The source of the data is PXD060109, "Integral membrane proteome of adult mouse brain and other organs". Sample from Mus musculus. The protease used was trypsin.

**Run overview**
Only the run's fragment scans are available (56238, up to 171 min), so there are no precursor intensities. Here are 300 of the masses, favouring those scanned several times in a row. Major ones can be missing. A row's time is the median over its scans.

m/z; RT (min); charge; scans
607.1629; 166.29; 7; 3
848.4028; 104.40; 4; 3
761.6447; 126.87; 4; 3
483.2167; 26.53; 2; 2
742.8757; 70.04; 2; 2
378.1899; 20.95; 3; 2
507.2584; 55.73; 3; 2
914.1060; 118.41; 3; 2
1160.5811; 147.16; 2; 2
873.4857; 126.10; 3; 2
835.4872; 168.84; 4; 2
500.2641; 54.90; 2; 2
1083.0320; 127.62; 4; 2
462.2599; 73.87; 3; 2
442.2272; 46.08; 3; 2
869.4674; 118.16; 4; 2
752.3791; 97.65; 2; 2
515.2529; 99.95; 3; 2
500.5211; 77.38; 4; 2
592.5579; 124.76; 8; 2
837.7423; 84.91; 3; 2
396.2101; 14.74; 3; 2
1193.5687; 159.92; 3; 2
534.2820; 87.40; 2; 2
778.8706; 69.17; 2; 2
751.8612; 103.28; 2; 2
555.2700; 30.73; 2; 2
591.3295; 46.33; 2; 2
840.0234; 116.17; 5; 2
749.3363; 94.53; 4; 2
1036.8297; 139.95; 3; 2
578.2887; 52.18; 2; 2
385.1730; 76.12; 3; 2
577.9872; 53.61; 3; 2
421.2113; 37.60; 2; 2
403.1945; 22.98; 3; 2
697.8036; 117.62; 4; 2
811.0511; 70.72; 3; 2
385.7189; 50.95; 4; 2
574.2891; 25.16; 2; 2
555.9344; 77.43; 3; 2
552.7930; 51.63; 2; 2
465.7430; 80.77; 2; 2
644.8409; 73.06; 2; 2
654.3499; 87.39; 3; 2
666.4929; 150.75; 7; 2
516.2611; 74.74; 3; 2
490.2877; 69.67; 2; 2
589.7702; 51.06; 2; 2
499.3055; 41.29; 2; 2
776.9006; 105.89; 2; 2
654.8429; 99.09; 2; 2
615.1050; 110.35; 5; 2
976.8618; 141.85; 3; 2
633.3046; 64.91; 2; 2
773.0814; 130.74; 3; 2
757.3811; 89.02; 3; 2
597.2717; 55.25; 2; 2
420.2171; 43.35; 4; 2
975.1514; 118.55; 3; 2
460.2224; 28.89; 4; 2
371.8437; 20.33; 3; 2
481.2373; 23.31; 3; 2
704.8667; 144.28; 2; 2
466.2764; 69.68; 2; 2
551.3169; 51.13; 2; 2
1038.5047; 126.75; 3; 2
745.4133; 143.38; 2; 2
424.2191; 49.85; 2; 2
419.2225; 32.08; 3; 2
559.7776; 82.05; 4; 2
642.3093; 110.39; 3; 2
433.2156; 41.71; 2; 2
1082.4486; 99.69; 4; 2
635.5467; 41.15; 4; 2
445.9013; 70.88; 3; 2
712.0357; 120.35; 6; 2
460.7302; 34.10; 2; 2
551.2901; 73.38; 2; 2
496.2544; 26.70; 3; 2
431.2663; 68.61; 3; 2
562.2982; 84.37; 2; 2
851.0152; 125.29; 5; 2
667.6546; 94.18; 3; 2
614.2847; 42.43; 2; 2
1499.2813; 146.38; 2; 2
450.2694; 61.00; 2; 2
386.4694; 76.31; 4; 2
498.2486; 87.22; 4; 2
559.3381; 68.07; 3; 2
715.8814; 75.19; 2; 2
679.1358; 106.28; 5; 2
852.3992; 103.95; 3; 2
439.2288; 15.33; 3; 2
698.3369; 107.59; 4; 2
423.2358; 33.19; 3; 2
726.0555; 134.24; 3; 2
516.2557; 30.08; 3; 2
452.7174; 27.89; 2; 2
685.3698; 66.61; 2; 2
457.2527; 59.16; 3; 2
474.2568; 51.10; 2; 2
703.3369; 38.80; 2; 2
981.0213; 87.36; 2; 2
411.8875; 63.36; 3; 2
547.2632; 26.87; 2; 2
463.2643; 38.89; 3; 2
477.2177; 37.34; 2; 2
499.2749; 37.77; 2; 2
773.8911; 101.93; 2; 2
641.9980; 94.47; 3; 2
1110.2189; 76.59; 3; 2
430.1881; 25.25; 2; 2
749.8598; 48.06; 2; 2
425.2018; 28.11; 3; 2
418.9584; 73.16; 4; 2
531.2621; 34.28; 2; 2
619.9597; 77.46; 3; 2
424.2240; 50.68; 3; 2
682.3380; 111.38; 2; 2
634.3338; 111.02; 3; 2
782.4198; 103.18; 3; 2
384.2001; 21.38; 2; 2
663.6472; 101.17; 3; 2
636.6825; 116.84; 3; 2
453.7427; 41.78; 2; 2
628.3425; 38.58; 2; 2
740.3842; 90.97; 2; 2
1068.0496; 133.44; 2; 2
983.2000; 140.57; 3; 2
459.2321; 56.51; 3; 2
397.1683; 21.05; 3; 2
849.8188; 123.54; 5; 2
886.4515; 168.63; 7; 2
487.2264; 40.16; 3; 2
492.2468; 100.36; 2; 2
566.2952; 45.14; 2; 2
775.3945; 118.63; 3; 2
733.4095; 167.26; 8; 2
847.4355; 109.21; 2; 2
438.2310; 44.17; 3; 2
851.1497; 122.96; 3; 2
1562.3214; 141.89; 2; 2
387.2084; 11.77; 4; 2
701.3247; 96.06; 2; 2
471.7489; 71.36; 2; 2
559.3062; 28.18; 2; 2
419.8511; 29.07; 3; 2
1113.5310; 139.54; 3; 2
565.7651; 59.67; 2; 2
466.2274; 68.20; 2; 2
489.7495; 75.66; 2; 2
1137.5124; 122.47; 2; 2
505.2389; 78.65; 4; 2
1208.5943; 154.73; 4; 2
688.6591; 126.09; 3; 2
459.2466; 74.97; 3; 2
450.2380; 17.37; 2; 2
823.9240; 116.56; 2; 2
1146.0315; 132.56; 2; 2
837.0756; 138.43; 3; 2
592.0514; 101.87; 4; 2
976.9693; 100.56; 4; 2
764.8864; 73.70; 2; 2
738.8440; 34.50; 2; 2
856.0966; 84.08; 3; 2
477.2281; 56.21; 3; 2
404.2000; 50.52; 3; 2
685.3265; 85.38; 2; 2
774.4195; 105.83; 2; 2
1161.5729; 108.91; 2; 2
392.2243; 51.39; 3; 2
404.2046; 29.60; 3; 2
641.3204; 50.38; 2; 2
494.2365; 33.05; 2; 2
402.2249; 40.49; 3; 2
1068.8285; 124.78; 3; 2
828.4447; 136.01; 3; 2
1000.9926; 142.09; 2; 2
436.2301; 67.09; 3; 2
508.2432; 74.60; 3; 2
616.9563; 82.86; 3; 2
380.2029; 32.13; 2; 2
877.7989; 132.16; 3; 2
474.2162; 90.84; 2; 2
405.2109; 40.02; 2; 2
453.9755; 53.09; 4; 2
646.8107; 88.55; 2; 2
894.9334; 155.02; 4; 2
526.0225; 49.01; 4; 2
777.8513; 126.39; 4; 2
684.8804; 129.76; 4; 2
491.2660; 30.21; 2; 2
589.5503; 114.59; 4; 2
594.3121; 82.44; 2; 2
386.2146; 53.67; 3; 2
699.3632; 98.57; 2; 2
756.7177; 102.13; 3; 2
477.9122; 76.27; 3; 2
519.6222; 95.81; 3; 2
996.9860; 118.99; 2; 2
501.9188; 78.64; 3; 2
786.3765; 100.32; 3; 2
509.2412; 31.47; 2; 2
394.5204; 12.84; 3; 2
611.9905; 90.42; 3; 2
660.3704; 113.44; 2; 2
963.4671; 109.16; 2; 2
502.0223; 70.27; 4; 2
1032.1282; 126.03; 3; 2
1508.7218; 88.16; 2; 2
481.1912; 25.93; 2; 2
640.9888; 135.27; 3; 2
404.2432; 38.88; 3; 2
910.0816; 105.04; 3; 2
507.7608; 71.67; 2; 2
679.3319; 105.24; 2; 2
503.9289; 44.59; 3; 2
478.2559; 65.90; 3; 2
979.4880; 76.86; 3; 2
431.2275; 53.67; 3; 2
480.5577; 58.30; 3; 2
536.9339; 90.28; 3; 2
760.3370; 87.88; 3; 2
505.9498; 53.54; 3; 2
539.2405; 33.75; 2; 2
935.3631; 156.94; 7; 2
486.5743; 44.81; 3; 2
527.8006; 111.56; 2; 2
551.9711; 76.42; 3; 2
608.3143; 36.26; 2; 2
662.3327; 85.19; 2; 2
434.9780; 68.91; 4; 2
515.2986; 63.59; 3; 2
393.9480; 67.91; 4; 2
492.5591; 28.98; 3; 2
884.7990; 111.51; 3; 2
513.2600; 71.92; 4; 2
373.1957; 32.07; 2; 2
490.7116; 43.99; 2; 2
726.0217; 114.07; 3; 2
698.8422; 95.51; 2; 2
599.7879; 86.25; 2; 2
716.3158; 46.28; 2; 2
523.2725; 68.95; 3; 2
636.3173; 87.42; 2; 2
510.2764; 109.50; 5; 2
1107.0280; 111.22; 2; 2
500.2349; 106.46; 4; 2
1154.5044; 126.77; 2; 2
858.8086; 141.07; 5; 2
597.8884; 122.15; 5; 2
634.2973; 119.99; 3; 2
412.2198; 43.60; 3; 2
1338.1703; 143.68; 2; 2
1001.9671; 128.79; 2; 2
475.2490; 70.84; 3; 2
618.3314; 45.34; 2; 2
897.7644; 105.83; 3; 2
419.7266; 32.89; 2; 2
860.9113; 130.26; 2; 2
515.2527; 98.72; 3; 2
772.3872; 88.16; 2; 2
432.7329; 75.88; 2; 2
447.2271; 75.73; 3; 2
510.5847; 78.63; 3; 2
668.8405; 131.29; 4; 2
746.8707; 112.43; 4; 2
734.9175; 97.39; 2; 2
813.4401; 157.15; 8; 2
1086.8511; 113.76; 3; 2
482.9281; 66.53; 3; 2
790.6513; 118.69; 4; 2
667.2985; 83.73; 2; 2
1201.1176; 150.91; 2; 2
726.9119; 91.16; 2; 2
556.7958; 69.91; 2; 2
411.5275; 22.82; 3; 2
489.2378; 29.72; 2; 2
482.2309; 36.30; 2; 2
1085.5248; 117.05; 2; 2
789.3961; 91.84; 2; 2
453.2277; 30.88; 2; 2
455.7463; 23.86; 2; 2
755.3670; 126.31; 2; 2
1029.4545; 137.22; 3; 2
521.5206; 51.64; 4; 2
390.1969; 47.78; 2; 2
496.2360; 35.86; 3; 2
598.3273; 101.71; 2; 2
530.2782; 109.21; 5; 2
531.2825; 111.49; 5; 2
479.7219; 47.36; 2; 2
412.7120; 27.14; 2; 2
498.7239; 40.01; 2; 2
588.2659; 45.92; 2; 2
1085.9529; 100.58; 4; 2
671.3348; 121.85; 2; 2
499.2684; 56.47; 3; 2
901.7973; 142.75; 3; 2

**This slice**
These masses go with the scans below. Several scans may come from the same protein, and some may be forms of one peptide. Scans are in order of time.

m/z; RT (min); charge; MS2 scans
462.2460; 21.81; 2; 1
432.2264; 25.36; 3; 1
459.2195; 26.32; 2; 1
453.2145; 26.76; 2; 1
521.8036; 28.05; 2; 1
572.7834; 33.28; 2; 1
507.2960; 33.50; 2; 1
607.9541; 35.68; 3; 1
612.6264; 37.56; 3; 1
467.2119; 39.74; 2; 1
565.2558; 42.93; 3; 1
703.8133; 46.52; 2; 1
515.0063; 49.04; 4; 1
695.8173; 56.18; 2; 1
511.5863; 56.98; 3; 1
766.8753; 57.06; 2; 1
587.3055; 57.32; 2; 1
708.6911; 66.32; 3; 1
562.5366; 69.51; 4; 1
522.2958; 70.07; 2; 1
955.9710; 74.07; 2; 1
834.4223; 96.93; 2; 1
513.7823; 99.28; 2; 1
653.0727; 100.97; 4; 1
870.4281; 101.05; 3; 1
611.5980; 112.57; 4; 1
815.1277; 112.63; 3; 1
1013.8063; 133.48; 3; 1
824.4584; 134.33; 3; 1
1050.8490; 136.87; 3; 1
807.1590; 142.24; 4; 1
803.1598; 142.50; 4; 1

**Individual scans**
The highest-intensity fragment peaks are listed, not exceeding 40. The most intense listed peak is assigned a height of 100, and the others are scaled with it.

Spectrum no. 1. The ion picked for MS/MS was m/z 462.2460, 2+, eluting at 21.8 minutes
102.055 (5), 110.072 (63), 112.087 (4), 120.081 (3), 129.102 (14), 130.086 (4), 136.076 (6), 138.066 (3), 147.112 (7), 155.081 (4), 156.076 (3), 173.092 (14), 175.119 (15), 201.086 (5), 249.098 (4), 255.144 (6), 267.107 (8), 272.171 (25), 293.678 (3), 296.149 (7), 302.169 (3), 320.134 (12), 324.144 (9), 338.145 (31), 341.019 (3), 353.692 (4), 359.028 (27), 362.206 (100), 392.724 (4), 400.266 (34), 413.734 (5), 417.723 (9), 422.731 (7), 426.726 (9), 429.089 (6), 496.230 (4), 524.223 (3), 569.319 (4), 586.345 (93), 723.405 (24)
Proposed sequence: AEHWKPR
Match probability: 0.99
Marked peaks: 175.119 y1; 272.171 y2; 400.266 y3; 586.345 y4; 293.678 y4++; 723.405 y5; 362.206 y5++; 426.726 y6++; 201.086 b2; 338.145 b3; 524.223 b4; 255.144 y2-NH3; 569.319 y4-NH3; 353.692 y5-NH3++; 417.723 y6-H2O++; 320.134 b3-H2O; 173.092 a2; 496.230 a4; 249.098 EH-H2O internal; 267.107 EH internal; 296.149 HW-CO internal; 324.144 HW internal; 102.055 imm(E); 110.072 imm(H); 112.087 imm(R-NH3)

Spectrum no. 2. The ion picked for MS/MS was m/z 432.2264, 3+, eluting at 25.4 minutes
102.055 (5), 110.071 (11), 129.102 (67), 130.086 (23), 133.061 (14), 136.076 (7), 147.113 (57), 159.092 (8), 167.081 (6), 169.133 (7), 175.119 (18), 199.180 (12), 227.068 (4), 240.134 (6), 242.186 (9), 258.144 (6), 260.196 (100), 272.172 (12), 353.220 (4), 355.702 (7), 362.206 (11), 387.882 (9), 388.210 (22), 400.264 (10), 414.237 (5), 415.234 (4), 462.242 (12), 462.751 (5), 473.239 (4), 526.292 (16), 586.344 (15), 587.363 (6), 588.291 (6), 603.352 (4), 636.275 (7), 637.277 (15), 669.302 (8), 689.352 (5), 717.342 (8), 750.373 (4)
Compared with scan 1, this peptide measures about 371.18 Da heavier. Shared peaks include scan 1's y1, y2, y3, y4 and y5++.
Proposed sequence: DQKAEHWKPR
Match probability: 0.99
Marked peaks: 175.119 y1; 272.172 y2; 400.264 y3; 586.344 y4; 362.206 y5++; 462.242 y7++; 526.292 y8++; 227.068 b2-NH3; 102.055 imm(E); 110.071 imm(H); 159.092 imm(W)

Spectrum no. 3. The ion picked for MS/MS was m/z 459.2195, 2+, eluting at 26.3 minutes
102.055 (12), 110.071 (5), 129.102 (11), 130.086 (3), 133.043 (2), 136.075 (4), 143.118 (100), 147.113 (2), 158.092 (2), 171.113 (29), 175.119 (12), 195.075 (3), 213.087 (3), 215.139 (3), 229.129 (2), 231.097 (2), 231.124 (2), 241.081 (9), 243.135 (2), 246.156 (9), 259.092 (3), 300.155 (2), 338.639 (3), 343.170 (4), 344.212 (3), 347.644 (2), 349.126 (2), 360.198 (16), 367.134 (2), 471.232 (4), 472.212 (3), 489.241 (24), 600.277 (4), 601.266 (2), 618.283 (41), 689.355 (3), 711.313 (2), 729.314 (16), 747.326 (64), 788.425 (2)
Proposed sequence: GLEEENAR
Match probability: 0.99
Marked peaks: 175.119 y1; 246.156 y2; 360.198 y3; 489.241 y4; 618.283 y5; 747.326 y6; 171.113 b2; 300.155 b3; 158.092 y1-NH3; 229.129 y2-NH3; 343.170 y3-NH3; 471.232 y4-H2O; 472.212 y4-NH3; 600.277 y5-H2O; 729.314 y6-H2O; 143.118 a2; 215.139 LE-CO internal; 231.097 EE-CO internal; 241.081 EE-H2O internal; 243.135 LE internal; 259.092 EE internal; 102.055 imm(E)

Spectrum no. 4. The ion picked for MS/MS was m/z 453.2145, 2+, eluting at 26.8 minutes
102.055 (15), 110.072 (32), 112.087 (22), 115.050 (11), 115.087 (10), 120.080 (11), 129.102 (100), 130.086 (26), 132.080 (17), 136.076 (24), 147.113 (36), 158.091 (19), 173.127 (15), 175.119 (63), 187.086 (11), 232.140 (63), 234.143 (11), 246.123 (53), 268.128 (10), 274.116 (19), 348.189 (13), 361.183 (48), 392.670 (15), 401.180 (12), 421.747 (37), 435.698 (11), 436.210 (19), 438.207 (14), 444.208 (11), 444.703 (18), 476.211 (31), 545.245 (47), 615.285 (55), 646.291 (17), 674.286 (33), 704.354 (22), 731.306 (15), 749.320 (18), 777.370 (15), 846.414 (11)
Proposed sequence: SWRDEGR
Match probability: 0.98
Marked peaks: 175.119 y1; 232.140 y2; 361.183 y3; 476.211 y4; 274.116 b2; 545.245 b4; 674.286 b5; 731.306 b6; 158.091 y1-NH3; 615.285 y5-NH3; 401.180 y6-NH3++; 246.123 a2; 646.291 a5; 444.208 precursor-H2O++; 444.703 precursor-NH3++; 102.055 imm(E); 112.087 imm(R-NH3)

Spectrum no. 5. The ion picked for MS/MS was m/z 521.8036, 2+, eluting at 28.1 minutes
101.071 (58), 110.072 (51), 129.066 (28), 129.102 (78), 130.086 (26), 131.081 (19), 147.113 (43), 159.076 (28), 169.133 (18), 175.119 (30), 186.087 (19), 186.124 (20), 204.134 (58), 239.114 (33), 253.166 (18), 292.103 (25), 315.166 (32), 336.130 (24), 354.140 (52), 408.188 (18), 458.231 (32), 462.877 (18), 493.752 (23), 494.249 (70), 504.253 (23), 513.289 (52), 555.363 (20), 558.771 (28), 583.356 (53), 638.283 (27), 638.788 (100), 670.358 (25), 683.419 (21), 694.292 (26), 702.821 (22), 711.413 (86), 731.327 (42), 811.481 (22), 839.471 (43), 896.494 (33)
Proposed sequence: LREALQQGK
Match probability: 0.99
Marked peaks: 147.113 y1; 204.134 y2; 583.356 b5; 711.413 b6; 839.471 b7; 896.494 b8; 129.102 y1-H2O; 130.086 y1-NH3; 186.124 y2-H2O; 315.166 y3-NH3; 253.166 b2-NH3; 555.363 a5; 683.419 a6; 811.481 a7; 513.289 precursor-NH3++; 101.071 imm(Q)

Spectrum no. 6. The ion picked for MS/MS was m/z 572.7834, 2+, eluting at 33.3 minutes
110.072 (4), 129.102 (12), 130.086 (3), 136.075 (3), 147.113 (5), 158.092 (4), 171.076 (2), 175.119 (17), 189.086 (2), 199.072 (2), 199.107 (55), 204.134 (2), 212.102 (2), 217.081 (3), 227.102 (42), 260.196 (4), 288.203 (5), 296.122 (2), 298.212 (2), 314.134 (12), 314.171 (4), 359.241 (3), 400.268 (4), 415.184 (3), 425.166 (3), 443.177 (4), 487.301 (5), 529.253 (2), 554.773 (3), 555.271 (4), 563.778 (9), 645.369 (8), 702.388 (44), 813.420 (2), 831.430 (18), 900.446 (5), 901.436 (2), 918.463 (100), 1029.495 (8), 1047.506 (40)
Proposed sequence: PESEGASQALR
Match probability: 0.99
Marked peaks: 175.119 y1; 288.203 y2; 359.241 y3; 487.301 y4; 645.369 y6; 702.388 y7; 831.430 y8; 918.463 y9; 1047.506 y10; 227.102 b2; 314.134 b3; 443.177 b4; 158.092 y1-NH3; 813.420 y8-H2O; 900.446 y9-H2O; 901.436 y9-NH3; 1029.495 y10-H2O; 296.122 b3-H2O; 425.166 b4-H2O; 199.107 a2; 415.184 a4; 563.778 precursor-H2O++; 189.086 ES-CO internal; 199.072 ES-H2O internal; 217.081 ES internal

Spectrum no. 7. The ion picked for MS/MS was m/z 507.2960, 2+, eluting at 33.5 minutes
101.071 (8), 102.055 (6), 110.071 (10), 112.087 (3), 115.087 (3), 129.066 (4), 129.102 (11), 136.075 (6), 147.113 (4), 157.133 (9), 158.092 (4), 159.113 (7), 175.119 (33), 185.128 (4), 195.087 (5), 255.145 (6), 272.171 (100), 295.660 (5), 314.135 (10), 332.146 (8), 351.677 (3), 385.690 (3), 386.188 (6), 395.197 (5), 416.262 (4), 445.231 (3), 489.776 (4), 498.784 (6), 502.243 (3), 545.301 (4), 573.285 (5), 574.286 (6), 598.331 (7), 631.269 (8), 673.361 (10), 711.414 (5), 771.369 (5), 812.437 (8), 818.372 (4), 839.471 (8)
Proposed sequence: ALRQELQR
Match probability: 0.99
Marked peaks: 175.119 y1; 416.262 y3; 545.301 y4; 673.361 y5; 185.128 b2; 598.331 b5; 711.414 b6; 839.471 b7; 158.092 y1-NH3; 812.437 y6-NH3; 157.133 a2; 498.784 precursor-NH3++; 101.071 imm(Q); 102.055 imm(E); 112.087 imm(R-NH3)

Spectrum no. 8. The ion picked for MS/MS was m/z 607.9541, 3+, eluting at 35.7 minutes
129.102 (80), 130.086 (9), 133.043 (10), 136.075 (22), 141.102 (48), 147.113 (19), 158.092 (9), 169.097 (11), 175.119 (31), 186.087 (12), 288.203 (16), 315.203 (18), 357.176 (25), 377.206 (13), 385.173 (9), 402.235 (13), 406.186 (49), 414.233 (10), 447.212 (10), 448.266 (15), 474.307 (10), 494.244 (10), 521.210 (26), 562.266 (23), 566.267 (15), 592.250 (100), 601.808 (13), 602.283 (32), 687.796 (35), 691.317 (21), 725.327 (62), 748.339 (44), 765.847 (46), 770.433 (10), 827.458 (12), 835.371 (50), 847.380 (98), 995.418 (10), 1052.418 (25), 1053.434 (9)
Proposed sequence: KYRPPQGC(+57.02)SGVADC(+57.02)AR
Match probability: 0.99
Marked peaks: 175.119 y1; 406.186 y3; 521.210 y4; 592.250 y5; 691.317 y6; 748.339 y7; 835.371 y8; 1052.418 y10; 687.796 y13++; 765.847 y14++; 847.380 y15++; 448.266 b3; 770.433 b6; 827.458 b7; 414.233 b7++; 494.244 b8++; 566.267 b10++; 158.092 y1-NH3; 377.206 b6-NH3++; 602.283 precursor-NH3+++; 186.087 QG internal; 133.043 imm(C(cam)); 136.075 imm(Y)

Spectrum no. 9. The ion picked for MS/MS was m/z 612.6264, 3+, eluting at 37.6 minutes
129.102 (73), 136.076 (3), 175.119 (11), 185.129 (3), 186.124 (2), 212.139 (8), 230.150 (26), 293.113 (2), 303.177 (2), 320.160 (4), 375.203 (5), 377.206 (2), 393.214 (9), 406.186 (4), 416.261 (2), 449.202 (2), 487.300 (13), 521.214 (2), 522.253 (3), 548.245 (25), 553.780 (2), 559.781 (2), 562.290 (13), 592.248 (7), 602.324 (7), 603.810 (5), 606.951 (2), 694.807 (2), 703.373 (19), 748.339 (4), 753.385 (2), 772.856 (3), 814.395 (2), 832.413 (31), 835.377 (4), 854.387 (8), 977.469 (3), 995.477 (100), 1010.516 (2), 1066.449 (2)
Proposed sequence: KYRPPQGC(+71.04)SGVADC(+57.02)AR
Match probability: 0.40
Marked peaks: 175.119 y1; 406.186 y3; 521.214 y4; 592.248 y5; 748.339 y7; 835.377 y8; 1066.449 y10; 694.807 y13++; 772.856 y14++; 854.387 y15++; 377.206 b6-NH3++; 606.951 precursor-NH3+++; 136.076 imm(Y)

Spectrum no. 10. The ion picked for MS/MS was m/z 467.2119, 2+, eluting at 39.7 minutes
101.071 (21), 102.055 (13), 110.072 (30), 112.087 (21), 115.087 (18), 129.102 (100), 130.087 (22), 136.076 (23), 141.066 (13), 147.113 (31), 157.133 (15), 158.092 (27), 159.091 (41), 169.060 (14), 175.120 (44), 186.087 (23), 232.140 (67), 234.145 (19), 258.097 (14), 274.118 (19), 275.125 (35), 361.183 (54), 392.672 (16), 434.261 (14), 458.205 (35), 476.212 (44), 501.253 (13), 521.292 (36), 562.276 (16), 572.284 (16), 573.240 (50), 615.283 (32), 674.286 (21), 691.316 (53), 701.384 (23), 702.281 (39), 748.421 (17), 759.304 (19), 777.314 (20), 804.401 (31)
Relative to scan 4, the neutral mass is about 27.99 Da heavier. Recurring here: scan 4's y1, y2, y3 and y4. Shifted by that mass: that scan's b4 to 573.240, b5 to 702.281, b6 to 759.304.
Proposed sequence: (+27.99)-SWRDEGR
Match probability: 0.75
Runners-up: S(+27.99)WRDEGR (confidence 0.15)
The peaks do not settle the modification site.
Marked peaks for the first candidate: 175.120 y1; 232.140 y2; 361.183 y3; 476.212 y4; 573.240 b4; 702.281 b5; 759.304 b6; 158.092 y1-NH3; 615.283 y5-NH3; 274.118 a2; 674.286 a5; 458.205 precursor-H2O++; 102.055 imm(E); 112.087 imm(R-NH3); 159.091 imm(W)

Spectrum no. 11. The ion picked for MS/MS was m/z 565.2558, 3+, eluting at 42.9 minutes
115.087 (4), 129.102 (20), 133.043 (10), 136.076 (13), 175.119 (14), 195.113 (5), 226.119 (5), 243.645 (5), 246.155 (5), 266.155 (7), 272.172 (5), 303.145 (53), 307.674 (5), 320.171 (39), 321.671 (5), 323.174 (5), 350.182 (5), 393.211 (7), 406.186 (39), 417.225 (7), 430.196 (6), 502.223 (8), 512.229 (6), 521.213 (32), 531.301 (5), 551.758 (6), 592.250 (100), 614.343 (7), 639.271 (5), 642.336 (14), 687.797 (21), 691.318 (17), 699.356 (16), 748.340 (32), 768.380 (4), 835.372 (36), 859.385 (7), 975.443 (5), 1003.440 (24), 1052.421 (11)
Against scan 8, the neutral mass is about 128.09 Da lighter. Shared peaks include that scan's y3, y4, y5, y6, y7, y8, y10 and y13++. Shifted by that mass, divided by the ion's charge: scan 8's b3 to 320.171 (b2 here), b6 to 642.336 (b5 here), b7 to 699.356 (b6 here), b7++ to 350.182 (b6++ here), b8++ to 430.196 (b7++ here).
Proposed sequence: YRPPQGC(+57.02)SGVADC(+57.02)AR
Match probability: 0.99
Marked peaks: 175.119 y1; 246.155 y2; 406.186 y3; 521.213 y4; 592.250 y5; 691.318 y6; 748.340 y7; 835.372 y8; 1052.421 y10; 639.271 y12++; 687.797 y13++; 320.171 b2; 417.225 b3; 642.336 b5; 321.671 b5++; 699.356 b6; 350.182 b6++; 859.385 b7; 430.196 b7++; 1003.440 b9; 502.223 b9++; 551.758 b10++; 303.145 b2-NH3; 614.343 a5; 975.443 a9; 195.113 PP internal; 226.119 PQ internal; 323.174 PPQ internal; 133.043 imm(C(cam)); 136.076 imm(Y)

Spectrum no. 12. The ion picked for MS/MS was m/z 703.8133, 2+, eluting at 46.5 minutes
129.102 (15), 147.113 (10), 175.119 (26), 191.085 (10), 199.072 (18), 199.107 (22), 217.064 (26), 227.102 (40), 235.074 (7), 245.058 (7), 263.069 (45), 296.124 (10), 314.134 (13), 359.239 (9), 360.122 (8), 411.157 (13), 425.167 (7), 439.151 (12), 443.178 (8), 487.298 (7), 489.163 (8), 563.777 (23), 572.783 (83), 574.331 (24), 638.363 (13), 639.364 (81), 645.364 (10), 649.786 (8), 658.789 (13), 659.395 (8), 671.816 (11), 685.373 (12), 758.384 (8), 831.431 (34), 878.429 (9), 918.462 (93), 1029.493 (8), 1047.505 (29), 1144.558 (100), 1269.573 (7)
Against scan 6, this peptide measures about 262.06 Da heavier. Recurring here: scan 6's y1, y3, y4, y6, y8, y9 and y10. Shifted by that mass: scan 6's b2 to 489.163 (b4 here).
Proposed sequence: M(+15.99)DPESEGASQALR
Match probability: 0.99
Marked peaks: 175.119 y1; 359.239 y3; 487.298 y4; 574.331 y5; 645.364 y6; 831.431 y8; 918.462 y9; 1047.505 y10; 1144.558 y11; 572.783 y11++; 263.069 b2; 360.122 b3; 489.163 b4; 1029.493 y10-H2O; 563.777 y11-H2O++; 199.072 b2-CH4SO; 245.058 b2-H2O; 296.124 b3-CH4SO; 425.167 b4-CH4SO; 235.074 a2; 671.816 precursor-CH4SO++; 199.107 PE-CO internal; 227.102 PE internal; 314.134 PES internal; 443.178 PESE internal

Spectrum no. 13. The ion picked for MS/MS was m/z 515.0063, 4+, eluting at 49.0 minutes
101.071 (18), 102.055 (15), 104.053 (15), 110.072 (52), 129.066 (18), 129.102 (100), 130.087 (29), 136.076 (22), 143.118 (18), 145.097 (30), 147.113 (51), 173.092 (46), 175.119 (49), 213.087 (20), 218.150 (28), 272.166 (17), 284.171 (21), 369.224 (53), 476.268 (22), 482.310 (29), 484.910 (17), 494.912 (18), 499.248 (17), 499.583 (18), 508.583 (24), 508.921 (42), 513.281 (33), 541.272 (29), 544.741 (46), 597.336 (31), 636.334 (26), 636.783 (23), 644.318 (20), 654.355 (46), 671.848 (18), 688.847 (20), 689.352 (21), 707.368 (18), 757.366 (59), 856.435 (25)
Proposed sequence: EQGHKGQEPDPSLLEQHK
Match probability: 0.90
Marked peaks: 147.113 y1; 284.171 y2; 541.272 y4; 654.355 y5; 476.268 y8++; 129.102 y1-H2O; 130.087 y1-NH3; 544.741 b10-H2O++; 636.783 b12-H2O++; 102.055 a1; 101.071 imm(Q); 110.072 imm(H)

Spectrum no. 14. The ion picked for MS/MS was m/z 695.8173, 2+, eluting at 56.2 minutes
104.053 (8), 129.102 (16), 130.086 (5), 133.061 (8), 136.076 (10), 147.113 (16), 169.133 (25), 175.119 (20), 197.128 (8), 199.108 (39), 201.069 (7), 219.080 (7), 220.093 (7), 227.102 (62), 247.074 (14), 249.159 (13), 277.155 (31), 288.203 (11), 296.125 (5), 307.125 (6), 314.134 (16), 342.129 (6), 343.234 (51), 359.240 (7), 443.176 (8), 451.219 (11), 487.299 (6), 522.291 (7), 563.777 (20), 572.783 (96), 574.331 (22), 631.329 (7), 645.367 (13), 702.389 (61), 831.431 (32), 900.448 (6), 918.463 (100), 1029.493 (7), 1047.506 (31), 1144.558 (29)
Compared with scan 12, the neutral mass is about 15.99 Da lighter. Shared peaks include that scan's y4, y5, y6, y8, y9, y10, y11 and y11++. Shifted by that mass: scan 12's b2 to 247.074.
Proposed sequence: MDPESEGASQALR
Match probability: 0.99
Marked peaks: 175.119 y1; 288.203 y2; 359.240 y3; 487.299 y4; 574.331 y5; 645.367 y6; 702.389 y7; 831.431 y8; 918.463 y9; 1047.506 y10; 1144.558 y11; 572.783 y11++; 247.074 b2; 900.448 y9-H2O; 451.219 y9-NH3++; 1029.493 y10-H2O; 563.777 y11-H2O++; 219.080 a2; 199.108 PE-CO internal; 227.102 PE internal; 296.125 PES-H2O internal; 314.134 PES internal; 342.129 DPE internal; 443.176 PESE internal; 104.053 imm(M)

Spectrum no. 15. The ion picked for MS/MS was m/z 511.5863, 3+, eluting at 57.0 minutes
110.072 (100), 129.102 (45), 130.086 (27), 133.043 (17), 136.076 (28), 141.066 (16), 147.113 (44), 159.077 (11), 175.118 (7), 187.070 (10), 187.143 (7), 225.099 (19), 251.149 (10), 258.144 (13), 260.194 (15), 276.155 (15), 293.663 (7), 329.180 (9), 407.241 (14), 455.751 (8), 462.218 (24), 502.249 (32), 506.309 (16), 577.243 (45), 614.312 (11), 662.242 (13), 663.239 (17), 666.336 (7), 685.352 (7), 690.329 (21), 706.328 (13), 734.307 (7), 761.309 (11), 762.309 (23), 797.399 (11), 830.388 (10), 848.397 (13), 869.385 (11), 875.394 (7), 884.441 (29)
Proposed sequence: ADGKELAGTLDGEEK
Match probability: 0.99
Marked peaks: 147.113 y1; 276.155 y2; 462.218 y4; 577.243 y5; 690.329 y6; 848.397 y8; 187.070 b2; 614.312 b6; 685.352 b7; 129.102 y1-H2O; 130.086 y1-NH3; 258.144 y2-H2O; 830.388 y8-H2O; 159.077 a2
Further peaks fit a co-eluting peptide: HLVGVC(+57.02)YTEEEAK, charge 3, m/z 512.25; its peaks: 251.149 b2; 407.241 b4; 506.309 b5; 666.336 b6; 706.328 y6; 869.385 y7

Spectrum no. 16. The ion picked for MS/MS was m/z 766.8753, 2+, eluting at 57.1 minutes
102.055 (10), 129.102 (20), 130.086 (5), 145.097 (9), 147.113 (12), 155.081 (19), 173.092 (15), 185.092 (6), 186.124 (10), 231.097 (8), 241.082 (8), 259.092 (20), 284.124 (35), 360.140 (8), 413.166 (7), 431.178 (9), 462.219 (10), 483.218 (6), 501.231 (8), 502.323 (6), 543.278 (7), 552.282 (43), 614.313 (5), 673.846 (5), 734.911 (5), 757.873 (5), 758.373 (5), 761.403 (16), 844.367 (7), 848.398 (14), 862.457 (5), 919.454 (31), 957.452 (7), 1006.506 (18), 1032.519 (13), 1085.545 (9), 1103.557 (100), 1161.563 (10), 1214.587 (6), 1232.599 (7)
The same neutral mass as scan 15, at another charge and at about the same time. Shared peaks include that scan's b6, y1, y4 and y8.
Proposed sequence: ADGKELAGTLDGEEK
Match probability: 0.99
Marked peaks: 147.113 y1; 462.219 y4; 848.398 y8; 1032.519 y10; 1161.563 y11; 673.846 y13++; 501.231 b5; 614.313 b6; 129.102 y1-H2O; 130.086 y1-NH3; 483.218 b5-H2O; 757.873 precursor-H2O++; 102.055 imm(E); 758.373 precursor-H2O++ isotope

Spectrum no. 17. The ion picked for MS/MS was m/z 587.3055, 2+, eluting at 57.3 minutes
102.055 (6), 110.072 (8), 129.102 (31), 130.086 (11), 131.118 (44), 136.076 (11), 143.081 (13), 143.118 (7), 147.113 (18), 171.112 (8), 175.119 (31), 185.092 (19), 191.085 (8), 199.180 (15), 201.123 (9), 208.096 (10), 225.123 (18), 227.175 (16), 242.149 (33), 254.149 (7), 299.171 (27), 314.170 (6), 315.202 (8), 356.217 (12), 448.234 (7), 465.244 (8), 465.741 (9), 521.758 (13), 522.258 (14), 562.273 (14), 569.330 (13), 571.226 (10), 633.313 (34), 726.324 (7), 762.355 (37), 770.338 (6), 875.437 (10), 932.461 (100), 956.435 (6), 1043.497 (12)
Proposed sequence: LQGLEANC(+71.04)VR
Match probability: 0.75
Marked peaks: 175.119 y1; 448.234 y3; 562.273 y4; 633.313 y5; 762.355 y6; 875.437 y7; 932.461 y8; 242.149 b2; 299.171 b3; 1043.497 y9-NH3; 521.758 y9-H2O++; 225.123 b2-NH3; 143.118 GL-CO internal; 171.112 GL internal; 314.170 LEA internal; 102.055 imm(E); 522.258 y9-H2O++ isotope

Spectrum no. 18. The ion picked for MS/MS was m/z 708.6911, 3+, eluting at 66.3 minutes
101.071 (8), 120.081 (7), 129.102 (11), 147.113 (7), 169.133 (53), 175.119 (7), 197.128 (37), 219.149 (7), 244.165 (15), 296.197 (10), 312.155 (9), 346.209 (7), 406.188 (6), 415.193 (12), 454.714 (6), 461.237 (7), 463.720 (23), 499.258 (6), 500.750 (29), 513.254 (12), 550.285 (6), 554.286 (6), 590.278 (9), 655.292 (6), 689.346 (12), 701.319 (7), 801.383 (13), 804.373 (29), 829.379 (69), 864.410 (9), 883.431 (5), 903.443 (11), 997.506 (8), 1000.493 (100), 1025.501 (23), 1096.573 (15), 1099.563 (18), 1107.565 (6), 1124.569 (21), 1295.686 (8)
Proposed sequence: GREPSSSQPVVPVDVEDQAK
Match probability: 0.99
Marked peaks: 147.113 y1; 346.209 y3; 461.237 y4; 590.278 y5; 689.346 y6; 804.373 y7; 903.443 y8; 1000.493 y9; 500.750 y9++; 1099.563 y10; 550.285 y10++; 1295.686 y12; 701.319 b7; 829.379 b8; 415.193 b8++; 463.720 b9++; 1025.501 b10; 513.254 b10++; 1124.569 b11; 129.102 y1-H2O; 406.188 b8-H2O++; 454.714 b9-H2O++; 801.383 a8; 997.506 a10; 1096.573 a11; 169.133 PV-CO internal; 197.128 PV internal; 296.197 PVV internal; 312.155 PVD internal; 655.292 PVDVED internal; 101.071 imm(Q)

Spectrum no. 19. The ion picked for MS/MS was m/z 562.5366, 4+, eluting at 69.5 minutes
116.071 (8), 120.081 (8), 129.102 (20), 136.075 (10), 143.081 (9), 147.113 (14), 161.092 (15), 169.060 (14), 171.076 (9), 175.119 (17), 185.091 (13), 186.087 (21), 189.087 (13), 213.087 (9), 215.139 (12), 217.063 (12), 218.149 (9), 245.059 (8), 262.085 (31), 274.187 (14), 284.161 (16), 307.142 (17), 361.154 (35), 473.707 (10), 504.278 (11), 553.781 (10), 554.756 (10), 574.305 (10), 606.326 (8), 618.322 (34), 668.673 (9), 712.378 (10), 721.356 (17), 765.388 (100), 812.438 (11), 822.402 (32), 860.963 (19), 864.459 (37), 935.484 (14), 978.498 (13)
Proposed sequence: GQEPDPSLLEQHKQLEAEAK
Match probability: 0.90
Marked peaks: 147.113 y1; 218.149 y2; 712.378 y12++; 812.438 y14++; 860.963 y15++; 574.305 y15+++; 186.087 b2; 129.102 y1-H2O; 169.060 b2-NH3; 721.356 b13-H2O++
Further peaks fit a co-eluting peptide: M(+15.99)NVFNTEVR, charge 2, m/z 563.27; its peaks: 175.119 y1; 262.085 b2; 274.187 y2; 361.154 b3; 504.278 y4; 618.322 y5; 765.388 y6; 864.459 y7; 978.498 y8

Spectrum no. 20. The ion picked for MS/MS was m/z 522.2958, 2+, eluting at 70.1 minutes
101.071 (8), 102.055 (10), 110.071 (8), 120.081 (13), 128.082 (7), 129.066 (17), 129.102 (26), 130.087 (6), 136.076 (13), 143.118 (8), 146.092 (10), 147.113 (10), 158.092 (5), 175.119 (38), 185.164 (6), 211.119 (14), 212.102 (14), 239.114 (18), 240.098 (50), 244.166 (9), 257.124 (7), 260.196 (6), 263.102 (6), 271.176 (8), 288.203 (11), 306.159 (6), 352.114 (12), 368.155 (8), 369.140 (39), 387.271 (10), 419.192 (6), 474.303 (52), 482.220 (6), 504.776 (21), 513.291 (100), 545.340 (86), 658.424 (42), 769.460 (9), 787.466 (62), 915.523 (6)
Proposed sequence: QQELASVLR
Match probability: 0.99
Marked peaks: 175.119 y1; 288.203 y2; 387.271 y3; 474.303 y4; 545.340 y5; 658.424 y6; 787.466 y7; 915.523 y8; 257.124 b2; 158.092 y1-NH3; 271.176 y2-NH3; 769.460 y7-H2O; 239.114 b2-H2O; 240.098 b2-NH3; 368.155 b3-H2O; 369.140 b3-NH3; 482.220 b4-NH3; 101.071 a1; 513.291 precursor-H2O++; 102.055 imm(E)

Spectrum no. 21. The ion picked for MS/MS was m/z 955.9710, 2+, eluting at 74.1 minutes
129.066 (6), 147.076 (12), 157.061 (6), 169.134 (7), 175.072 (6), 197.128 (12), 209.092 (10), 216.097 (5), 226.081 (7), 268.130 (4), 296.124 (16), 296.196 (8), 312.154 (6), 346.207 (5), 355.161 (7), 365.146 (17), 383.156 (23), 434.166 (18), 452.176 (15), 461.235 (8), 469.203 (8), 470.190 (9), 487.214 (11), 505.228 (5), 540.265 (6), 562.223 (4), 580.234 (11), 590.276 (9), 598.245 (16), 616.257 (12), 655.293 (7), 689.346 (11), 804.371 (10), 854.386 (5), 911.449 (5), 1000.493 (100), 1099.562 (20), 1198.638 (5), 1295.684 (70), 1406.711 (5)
Against scan 18, the neutral mass is about 213.12 Da lighter. Recurring here: scan 18's y3, y4, y5, y6, y7, y9, y10 and y12. Moved by the same mass: scan 18's b8 to 616.257 (b6 here), b11 to 911.449 (b9 here).
Proposed sequence: EPSSSQPVVPVDVEDQAK
Match probability: 0.99
Marked peaks: 346.207 y3; 461.235 y4; 590.276 y5; 689.346 y6; 804.371 y7; 1000.493 y9; 1099.562 y10; 1198.638 y11; 1295.684 y12; 616.257 b6; 911.449 b9; 1406.711 y13-NH3; 209.092 b2-H2O; 296.124 b3-H2O; 383.156 b4-H2O; 470.190 b5-H2O; 598.245 b6-H2O; 147.076 SS-CO internal; 157.061 SS-H2O internal; 169.134 PV-CO internal; 175.072 SS internal; 197.128 PV internal; 216.097 SQ internal; 296.196 PVV internal; 312.154 PVD internal; 487.214 PSSSQ internal; 540.265 PVDVE internal; 655.293 PVDVED internal

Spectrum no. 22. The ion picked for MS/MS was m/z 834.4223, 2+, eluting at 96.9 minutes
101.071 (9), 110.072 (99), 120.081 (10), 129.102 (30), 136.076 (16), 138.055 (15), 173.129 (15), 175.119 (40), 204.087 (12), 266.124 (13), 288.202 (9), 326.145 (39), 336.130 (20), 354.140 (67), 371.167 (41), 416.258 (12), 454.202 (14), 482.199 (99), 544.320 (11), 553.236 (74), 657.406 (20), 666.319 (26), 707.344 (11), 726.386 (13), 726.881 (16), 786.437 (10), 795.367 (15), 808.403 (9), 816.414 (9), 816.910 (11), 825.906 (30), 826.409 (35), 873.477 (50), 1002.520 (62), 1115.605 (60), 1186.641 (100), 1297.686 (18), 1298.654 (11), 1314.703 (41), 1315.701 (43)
Proposed sequence: (+27.99)-TSHQALESELQQLR
Match probability: 0.75
Runners-up: TS(+27.99)HQALESELQQLR (confidence 0.05)
The peaks do not settle the modification site.
Marked peaks for the first candidate: 175.119 y1; 288.202 y2; 416.258 y3; 544.320 y4; 657.406 y5; 873.477 y7; 1002.520 y8; 1115.605 y9; 1186.641 y10; 1314.703 y11; 726.386 y12++; 354.140 b3; 482.199 b4; 553.236 b5; 666.319 b6; 795.367 b7; 336.130 b3-H2O; 326.145 a3; 454.202 a4; 825.906 precursor-NH3++; 266.124 HQ internal; 101.071 imm(Q); 110.072 imm(H); 726.881 y12++ isotope; 826.409 precursor-NH3++ isotope; 1315.701 y11 isotope

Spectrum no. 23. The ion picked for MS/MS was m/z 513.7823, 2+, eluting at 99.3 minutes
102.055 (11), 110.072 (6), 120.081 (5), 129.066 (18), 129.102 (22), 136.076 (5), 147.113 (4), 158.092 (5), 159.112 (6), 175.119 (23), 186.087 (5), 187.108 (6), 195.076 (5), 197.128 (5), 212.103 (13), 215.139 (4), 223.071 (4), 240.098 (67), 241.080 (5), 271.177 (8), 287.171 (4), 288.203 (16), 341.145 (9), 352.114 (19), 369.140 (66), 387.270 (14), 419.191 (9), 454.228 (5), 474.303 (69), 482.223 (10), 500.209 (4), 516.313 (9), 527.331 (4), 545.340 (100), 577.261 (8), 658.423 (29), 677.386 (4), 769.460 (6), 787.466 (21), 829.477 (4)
Compared with scan 20, the neutral mass is about 17.03 Da lighter. Recurring here: that scan's y1, y2, y3, y4, y5, y6 and y7. Moved by the same mass: scan 20's b2 to 240.098.
Proposed sequence: (-17.03)-QQELASVLR
Match probability: 0.99
Marked peaks: 175.119 y1; 288.203 y2; 387.270 y3; 474.303 y4; 545.340 y5; 658.423 y6; 787.466 y7; 240.098 b2; 369.140 b3; 482.223 b4; 158.092 y1-NH3; 271.177 y2-NH3; 527.331 y5-H2O; 769.460 y7-H2O; 223.071 b2-NH3; 352.114 b3-NH3; 212.103 a2; 341.145 a3; 454.228 a4; 159.112 SV-CO internal; 187.108 SV internal; 102.055 imm(E)

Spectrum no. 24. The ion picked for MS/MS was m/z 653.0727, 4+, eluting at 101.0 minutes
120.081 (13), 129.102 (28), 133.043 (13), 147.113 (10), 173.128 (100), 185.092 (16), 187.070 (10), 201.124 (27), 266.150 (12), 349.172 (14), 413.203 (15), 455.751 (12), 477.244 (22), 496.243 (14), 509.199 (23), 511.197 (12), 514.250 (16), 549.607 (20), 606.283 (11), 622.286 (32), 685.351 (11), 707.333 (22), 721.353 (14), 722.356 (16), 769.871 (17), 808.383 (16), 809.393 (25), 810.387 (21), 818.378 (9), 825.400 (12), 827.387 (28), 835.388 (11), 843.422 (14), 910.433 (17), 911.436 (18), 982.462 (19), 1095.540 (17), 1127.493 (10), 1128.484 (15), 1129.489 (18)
Proposed sequence: ADGKELAGTLDGEEKLFQTESSQR
Match probability: 0.90
Marked peaks: 477.244 y4; 606.283 y5; 707.333 y6; 835.388 y7; 982.462 y8; 1095.540 y9; 769.871 y13++; 827.387 y14++; 187.070 b2; 685.351 b7; 843.422 b9; 825.400 b9-H2O; 413.203 b9-H2O++; 120.081 imm(F)
Further peaks fit a co-eluting peptide: SLPSVETLGC(+57.02)TSVIC(+57.02)SDK, charge 3, m/z 651.65; its peaks: 147.113 y1; 201.124 b2; 349.172 y3; 509.199 y4; 622.286 y5; 721.353 y6; 808.383 y7

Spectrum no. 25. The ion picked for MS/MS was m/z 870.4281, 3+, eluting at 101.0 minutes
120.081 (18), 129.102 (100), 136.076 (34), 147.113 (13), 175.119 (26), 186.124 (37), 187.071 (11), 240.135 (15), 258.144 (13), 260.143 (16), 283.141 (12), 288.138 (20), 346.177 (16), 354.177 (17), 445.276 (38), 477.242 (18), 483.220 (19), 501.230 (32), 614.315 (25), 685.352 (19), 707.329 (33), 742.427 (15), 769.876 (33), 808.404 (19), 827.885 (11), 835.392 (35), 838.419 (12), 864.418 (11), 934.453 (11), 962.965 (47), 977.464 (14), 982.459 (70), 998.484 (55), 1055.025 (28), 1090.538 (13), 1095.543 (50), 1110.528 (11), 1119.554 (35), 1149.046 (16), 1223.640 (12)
The same neutral mass as scan 24, in a different charge state and at about the same time. The peaks in common include that scan's b2, b7, y4, y6, y7, y8, y9 and y13++.
Proposed sequence: ADGKELAGTLDGEEKLFQTESSQR
Match probability: 0.99
Marked peaks: 175.119 y1; 477.242 y4; 707.329 y6; 835.392 y7; 982.459 y8; 1095.543 y9; 1223.640 y10; 769.876 y13++; 934.453 y16++; 962.965 y17++; 998.484 y18++; 1055.025 y19++; 1119.554 y20++; 808.404 y22+++; 187.071 b2; 501.230 b5; 614.315 b6; 685.352 b7; 1110.528 b21++; 354.177 b4-H2O; 483.220 b5-H2O; 864.418 precursor-H2O+++; 186.124 GK internal; 240.135 KE-H2O internal; 258.144 KE internal; 120.081 imm(F)

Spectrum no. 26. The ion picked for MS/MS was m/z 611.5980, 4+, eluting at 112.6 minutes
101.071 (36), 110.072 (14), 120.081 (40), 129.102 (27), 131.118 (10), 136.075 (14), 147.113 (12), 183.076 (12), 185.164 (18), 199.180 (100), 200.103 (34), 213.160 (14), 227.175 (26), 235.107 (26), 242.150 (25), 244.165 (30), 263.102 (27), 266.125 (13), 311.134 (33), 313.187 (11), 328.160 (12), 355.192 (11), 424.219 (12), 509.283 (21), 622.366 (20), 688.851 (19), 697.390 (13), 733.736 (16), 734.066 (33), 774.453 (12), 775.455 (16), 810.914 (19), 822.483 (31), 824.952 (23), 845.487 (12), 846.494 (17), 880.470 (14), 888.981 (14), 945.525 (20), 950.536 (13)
Proposed sequence: LLQAQLQAQKEELQSLLHQPK
Match probability: 0.99
Marked peaks: 147.113 y1; 244.165 y2; 509.283 y4; 622.366 y5; 822.483 y7; 950.536 y8; 824.952 y14++; 888.981 y15++; 945.525 y16++; 227.175 b2; 129.102 y1-H2O; 880.470 y15-NH3++; 199.180 a2; 200.103 QA internal; 242.150 LQ internal; 266.125 HQ internal; 313.187 LQA internal; 328.160 QAQ internal; 101.071 imm(Q); 110.072 imm(H)

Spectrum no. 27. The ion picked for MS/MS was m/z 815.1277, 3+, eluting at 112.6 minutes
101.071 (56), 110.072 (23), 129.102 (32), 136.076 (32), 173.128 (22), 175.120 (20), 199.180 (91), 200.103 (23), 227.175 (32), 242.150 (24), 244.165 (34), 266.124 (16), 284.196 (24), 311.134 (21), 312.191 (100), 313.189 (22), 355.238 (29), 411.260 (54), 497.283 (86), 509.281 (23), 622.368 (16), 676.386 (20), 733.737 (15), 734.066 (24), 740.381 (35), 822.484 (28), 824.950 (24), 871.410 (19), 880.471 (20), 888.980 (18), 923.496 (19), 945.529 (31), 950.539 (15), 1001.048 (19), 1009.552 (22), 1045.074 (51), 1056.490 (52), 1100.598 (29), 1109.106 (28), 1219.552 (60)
The same neutral mass as scan 26, in a different charge state and at about the same time. The peaks in common include scan 26's y2, y4, y5, y7, y8, y14++, y15++ and y16++.
Proposed sequence: LLQAQLQAQKEELQSLLHQPK
Match probability: 0.99
Marked peaks: 244.165 y2; 509.281 y4; 622.368 y5; 822.484 y7; 950.539 y8; 824.950 y14++; 888.980 y15++; 945.529 y16++; 1009.552 y17++; 1045.074 y18++; 1109.106 y19++; 227.175 b2; 355.238 b3; 1100.598 b19++; 129.102 y1-H2O; 880.471 y15-NH3++; 1001.048 y17-NH3++; 199.180 a2; 200.103 QA internal; 242.150 LQ internal; 266.124 HQ internal; 313.189 LQA internal; 101.071 imm(Q); 110.072 imm(H)

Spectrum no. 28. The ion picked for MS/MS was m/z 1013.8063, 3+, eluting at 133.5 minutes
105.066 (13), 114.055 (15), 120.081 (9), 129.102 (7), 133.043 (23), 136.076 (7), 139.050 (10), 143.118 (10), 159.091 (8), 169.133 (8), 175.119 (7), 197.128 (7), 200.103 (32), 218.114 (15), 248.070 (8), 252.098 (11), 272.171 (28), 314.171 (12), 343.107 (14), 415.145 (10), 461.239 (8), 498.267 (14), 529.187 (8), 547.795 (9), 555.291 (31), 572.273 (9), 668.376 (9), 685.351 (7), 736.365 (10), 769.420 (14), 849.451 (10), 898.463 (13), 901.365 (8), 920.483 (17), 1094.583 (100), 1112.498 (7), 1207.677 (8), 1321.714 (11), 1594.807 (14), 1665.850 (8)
Proposed sequence: (+42.01)-ASC(+57.02)PDSDNSWVLAGSENLPVETLGPEPR
Match probability: 0.90
Marked peaks: 175.119 y1; 272.171 y2; 498.267 y4; 555.291 y5; 668.376 y6; 769.420 y7; 898.463 y8; 1094.583 y10; 547.795 y10++; 1207.677 y11; 1321.714 y12; 1594.807 y15; 1665.850 y16; 114.055 b1; 343.107 b3-H2O; 169.133 PV-CO internal; 197.128 PV internal; 248.070 SC(+57.02) internal; 415.145 PDSD internal; 529.187 PDSDN internal; 133.043 imm(C(cam)); 159.091 imm(W)

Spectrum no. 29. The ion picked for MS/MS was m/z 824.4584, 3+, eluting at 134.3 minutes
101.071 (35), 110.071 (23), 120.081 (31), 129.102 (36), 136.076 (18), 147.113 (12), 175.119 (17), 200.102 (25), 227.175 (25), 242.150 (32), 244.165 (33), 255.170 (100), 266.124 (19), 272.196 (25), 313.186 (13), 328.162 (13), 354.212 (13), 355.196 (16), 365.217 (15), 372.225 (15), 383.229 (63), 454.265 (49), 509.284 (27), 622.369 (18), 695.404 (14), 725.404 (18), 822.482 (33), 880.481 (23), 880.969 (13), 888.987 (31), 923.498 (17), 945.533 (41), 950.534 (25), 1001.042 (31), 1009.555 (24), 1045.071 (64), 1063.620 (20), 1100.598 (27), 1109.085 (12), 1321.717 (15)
Against scan 26, the neutral mass is about 27.99 Da heavier. Shared peaks include scan 26's y1, y2, y4, y5, y7, y8, y15++ and y16++. Moved by the same mass: that scan's b2 to 255.170.
Proposed sequence: (+27.99)-LLQAQLQAQKEELQSLLHQPK
Match probability: 0.85
Marked peaks: 147.113 y1; 244.165 y2; 372.225 y3; 509.284 y4; 622.369 y5; 822.482 y7; 950.534 y8; 1063.620 y9; 1321.717 y11; 725.404 y12++; 888.987 y15++; 945.533 y16++; 1009.555 y17++; 1045.071 y18++; 1109.085 y19++; 255.170 b2; 383.229 b3; 454.265 b4; 695.404 b6; 129.102 y1-H2O; 354.212 y3-H2O; 355.196 y3-NH3; 880.481 y15-NH3++; 1001.042 y17-NH3++; 1100.598 y19-NH3++; 365.217 b3-H2O; 227.175 a2; 200.102 QA internal; 242.150 LQ internal; 266.124 HQ internal; 313.186 LQA internal; 328.162 QAQ internal; 101.071 imm(Q); 110.071 imm(H)

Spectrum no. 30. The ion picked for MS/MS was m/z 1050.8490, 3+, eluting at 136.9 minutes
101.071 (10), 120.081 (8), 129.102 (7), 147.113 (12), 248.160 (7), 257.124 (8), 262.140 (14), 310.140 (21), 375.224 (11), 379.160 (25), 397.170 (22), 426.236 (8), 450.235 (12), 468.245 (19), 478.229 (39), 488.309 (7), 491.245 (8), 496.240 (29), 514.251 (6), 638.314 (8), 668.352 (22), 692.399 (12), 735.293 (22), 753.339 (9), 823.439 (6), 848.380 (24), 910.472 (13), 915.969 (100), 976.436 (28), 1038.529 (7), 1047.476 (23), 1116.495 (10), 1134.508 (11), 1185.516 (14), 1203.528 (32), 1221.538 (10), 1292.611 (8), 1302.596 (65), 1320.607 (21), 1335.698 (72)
Proposed sequence: (-17.03)-QDEIEHLQASSVPPDSVPSLQSMGFLLDK
Match probability: 0.99
Marked peaks: 147.113 y1; 262.140 y2; 375.224 y3; 488.309 y4; 692.399 y6; 823.439 y7; 910.472 y8; 1038.529 y9; 1335.698 y12; 668.352 y12++; 915.969 y17++; 735.293 b6; 848.380 b7; 976.436 b8; 1047.476 b9; 1134.508 b10; 1221.538 b11; 1320.607 b12; 129.102 y1-H2O; 1116.495 b10-H2O; 1203.528 b11-H2O; 1302.596 b12-H2O; 1292.611 a12; 310.140 PPD internal; 397.170 PPDS internal; 426.236 PSLQ internal; 496.240 PPDSV internal; 101.071 imm(Q); 120.081 imm(F)

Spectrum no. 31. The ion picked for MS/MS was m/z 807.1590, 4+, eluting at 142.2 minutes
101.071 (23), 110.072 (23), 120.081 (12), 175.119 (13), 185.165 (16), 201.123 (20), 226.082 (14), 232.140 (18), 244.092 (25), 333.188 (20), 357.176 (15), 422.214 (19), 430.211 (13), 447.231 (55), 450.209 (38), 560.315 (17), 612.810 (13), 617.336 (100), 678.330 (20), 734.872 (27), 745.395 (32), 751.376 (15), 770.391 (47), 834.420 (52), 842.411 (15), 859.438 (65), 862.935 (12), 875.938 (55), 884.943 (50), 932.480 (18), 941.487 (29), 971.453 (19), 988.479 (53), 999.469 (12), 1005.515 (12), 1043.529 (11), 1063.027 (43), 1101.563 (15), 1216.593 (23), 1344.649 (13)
Proposed sequence: GAPAHPGLAELGHM(+15.99)LAQTLQDLENQGINTGR
Match probability: 0.85
Runners-up: GAPAH(+15.99)PGLAELGHMLAQTLQDLENQGINTGR (confidence 0.05)
The peaks do not settle the modification site.
Marked peaks for the first candidate: 175.119 y1; 232.140 y2; 333.188 y3; 447.231 y4; 560.315 y5; 617.336 y6; 745.395 y7; 859.438 y8; 988.479 y9; 1101.563 y10; 1216.593 y11; 1344.649 y12; 842.411 y23+++; 678.330 b14++; 734.872 b15++; 770.391 b16++; 834.420 b17++; 884.943 b18++; 941.487 b19++; 1005.515 b20++; 1063.027 b21++; 971.453 y9-NH3; 875.938 b18-H2O++; 932.480 b19-H2O++; 101.071 a2; 244.092 QD internal; 357.176 LQD internal; 110.072 imm(H)

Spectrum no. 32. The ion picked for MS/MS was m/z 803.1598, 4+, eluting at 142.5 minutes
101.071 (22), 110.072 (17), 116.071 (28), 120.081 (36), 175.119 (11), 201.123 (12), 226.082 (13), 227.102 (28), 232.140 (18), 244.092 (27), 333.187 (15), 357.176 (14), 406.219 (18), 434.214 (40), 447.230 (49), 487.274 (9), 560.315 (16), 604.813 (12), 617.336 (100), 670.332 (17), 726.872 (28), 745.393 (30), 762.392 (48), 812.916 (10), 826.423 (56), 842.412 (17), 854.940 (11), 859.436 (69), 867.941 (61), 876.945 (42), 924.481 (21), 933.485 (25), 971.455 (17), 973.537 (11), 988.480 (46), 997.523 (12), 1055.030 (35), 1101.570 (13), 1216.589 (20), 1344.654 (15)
Against scan 31, the neutral mass is about 16.00 Da lighter. The peaks in common include that scan's y5, y6, y7, y8, y9, y10, y11 and y12. Shifted by that mass, divided by the ion's charge: that scan's b14++ to 670.332, b15++ to 726.872, b16++ to 762.392, b17++ to 826.423, b18++ to 876.945.
Proposed sequence: GAPAHPGLAELGHMLAQTLQDLENQGINTGR
Match probability: 0.99
Marked peaks: 175.119 y1; 232.140 y2; 333.187 y3; 447.230 y4; 560.315 y5; 617.336 y6; 745.393 y7; 859.436 y8; 988.480 y9; 1101.570 y10; 1216.589 y11; 1344.654 y12; 434.214 b5; 604.813 b13++; 670.332 b14++; 726.872 b15++; 762.392 b16++; 826.423 b17++; 876.945 b18++; 933.485 b19++; 997.523 b20++; 1055.030 b21++; 842.412 y8-NH3; 971.455 y9-NH3; 867.941 b18-H2O++; 924.481 b19-H2O++; 101.071 a2; 406.219 a5; 244.092 QD internal; 357.176 LQD internal; 110.072 imm(H)

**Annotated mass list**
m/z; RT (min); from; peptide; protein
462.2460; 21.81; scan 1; AEHWKPR; Pbxip1
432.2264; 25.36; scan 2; DQKAEHWKPR; Pbxip1
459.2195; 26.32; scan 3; GLEEENAR; Pbxip1
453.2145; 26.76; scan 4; SWRDEGR; Pbxip1
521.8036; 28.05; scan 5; LREALQQGK; Pbxip1
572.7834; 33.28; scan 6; PESEGASQALR; Pbxip1
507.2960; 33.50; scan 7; ALRQELQR; Pbxip1
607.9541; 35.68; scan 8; KYRPPQGC(+57.02)SGVADC(+57.02)AR; Pbxip1
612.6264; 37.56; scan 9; KYRPPQGC(+71.04)SGVADC(+57.02)AR (only a guess); Pbxip1, if the peptide is right
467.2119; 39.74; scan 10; (+27.99)-SWRDEGR (site uncertain); Pbxip1
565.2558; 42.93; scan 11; YRPPQGC(+57.02)SGVADC(+57.02)AR; Pbxip1
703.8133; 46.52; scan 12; M(+15.99)DPESEGASQALR; Pbxip1
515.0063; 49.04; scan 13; EQGHKGQEPDPSLLEQHK; Pbxip1
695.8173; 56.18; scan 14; MDPESEGASQALR; Pbxip1
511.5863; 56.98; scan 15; ADGKELAGTLDGEEK; Pbxip1
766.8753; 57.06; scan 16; ADGKELAGTLDGEEK; Pbxip1
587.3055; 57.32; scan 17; LQGLEANC(+71.04)VR (uncertain); Pbxip1, if the peptide is right
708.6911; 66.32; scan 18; GREPSSSQPVVPVDVEDQAK; Pbxip1
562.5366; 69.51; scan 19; GQEPDPSLLEQHKQLEAEAK; Pbxip1
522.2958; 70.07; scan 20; QQELASVLR; Pbxip1
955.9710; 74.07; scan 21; EPSSSQPVVPVDVEDQAK; Pbxip1
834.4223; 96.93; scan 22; (+27.99)-TSHQALESELQQLR (site uncertain); Pbxip1
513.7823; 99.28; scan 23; (-17.03)-QQELASVLR; Pbxip1
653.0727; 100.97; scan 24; ADGKELAGTLDGEEKLFQTESSQR; Pbxip1
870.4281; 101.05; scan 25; ADGKELAGTLDGEEKLFQTESSQR; Pbxip1
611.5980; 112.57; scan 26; LLQAQLQAQKEELQSLLHQPK; Pbxip1
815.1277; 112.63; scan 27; LLQAQLQAQKEELQSLLHQPK; Pbxip1
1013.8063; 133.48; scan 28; (+42.01)-ASC(+57.02)PDSDNSWVLAGSENLPVETLGPEPR; Pbxip1
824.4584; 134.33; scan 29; (+27.99)-LLQAQLQAQKEELQSLLHQPK; Pbxip1
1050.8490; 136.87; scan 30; (-17.03)-QDEIEHLQASSVPPDSVPSLQSMGFLLDK; Pbxip1
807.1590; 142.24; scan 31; GAPAHPGLAELGHM(+15.99)LAQTLQDLENQGINTGR (site uncertain); Pbxip1
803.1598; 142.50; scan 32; GAPAHPGLAELGHMLAQTLQDLENQGINTGR; Pbxip1

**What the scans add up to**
- Scans 1, 2, 3, 4, 5, 6, 7, 8, 10, 11, 12, 13, 14, 15, 16, 18, 19, 20, 21, 22, 23, 24, 25, 26, 27, 28, 29, 30, 31 and 32: 22 peptides of Pre-B-cell leukemia transcription factor-interacting protein 1 (Pbxip1, Q3TVI8). These scans cover residues 2-42, 47-70, 160-179, 246-274, 284-335, 368-400, 422-452, 485-494, 505-511, 577-592 and 608-616 of its 727 residues. Scans 9 and 17 may belong here too.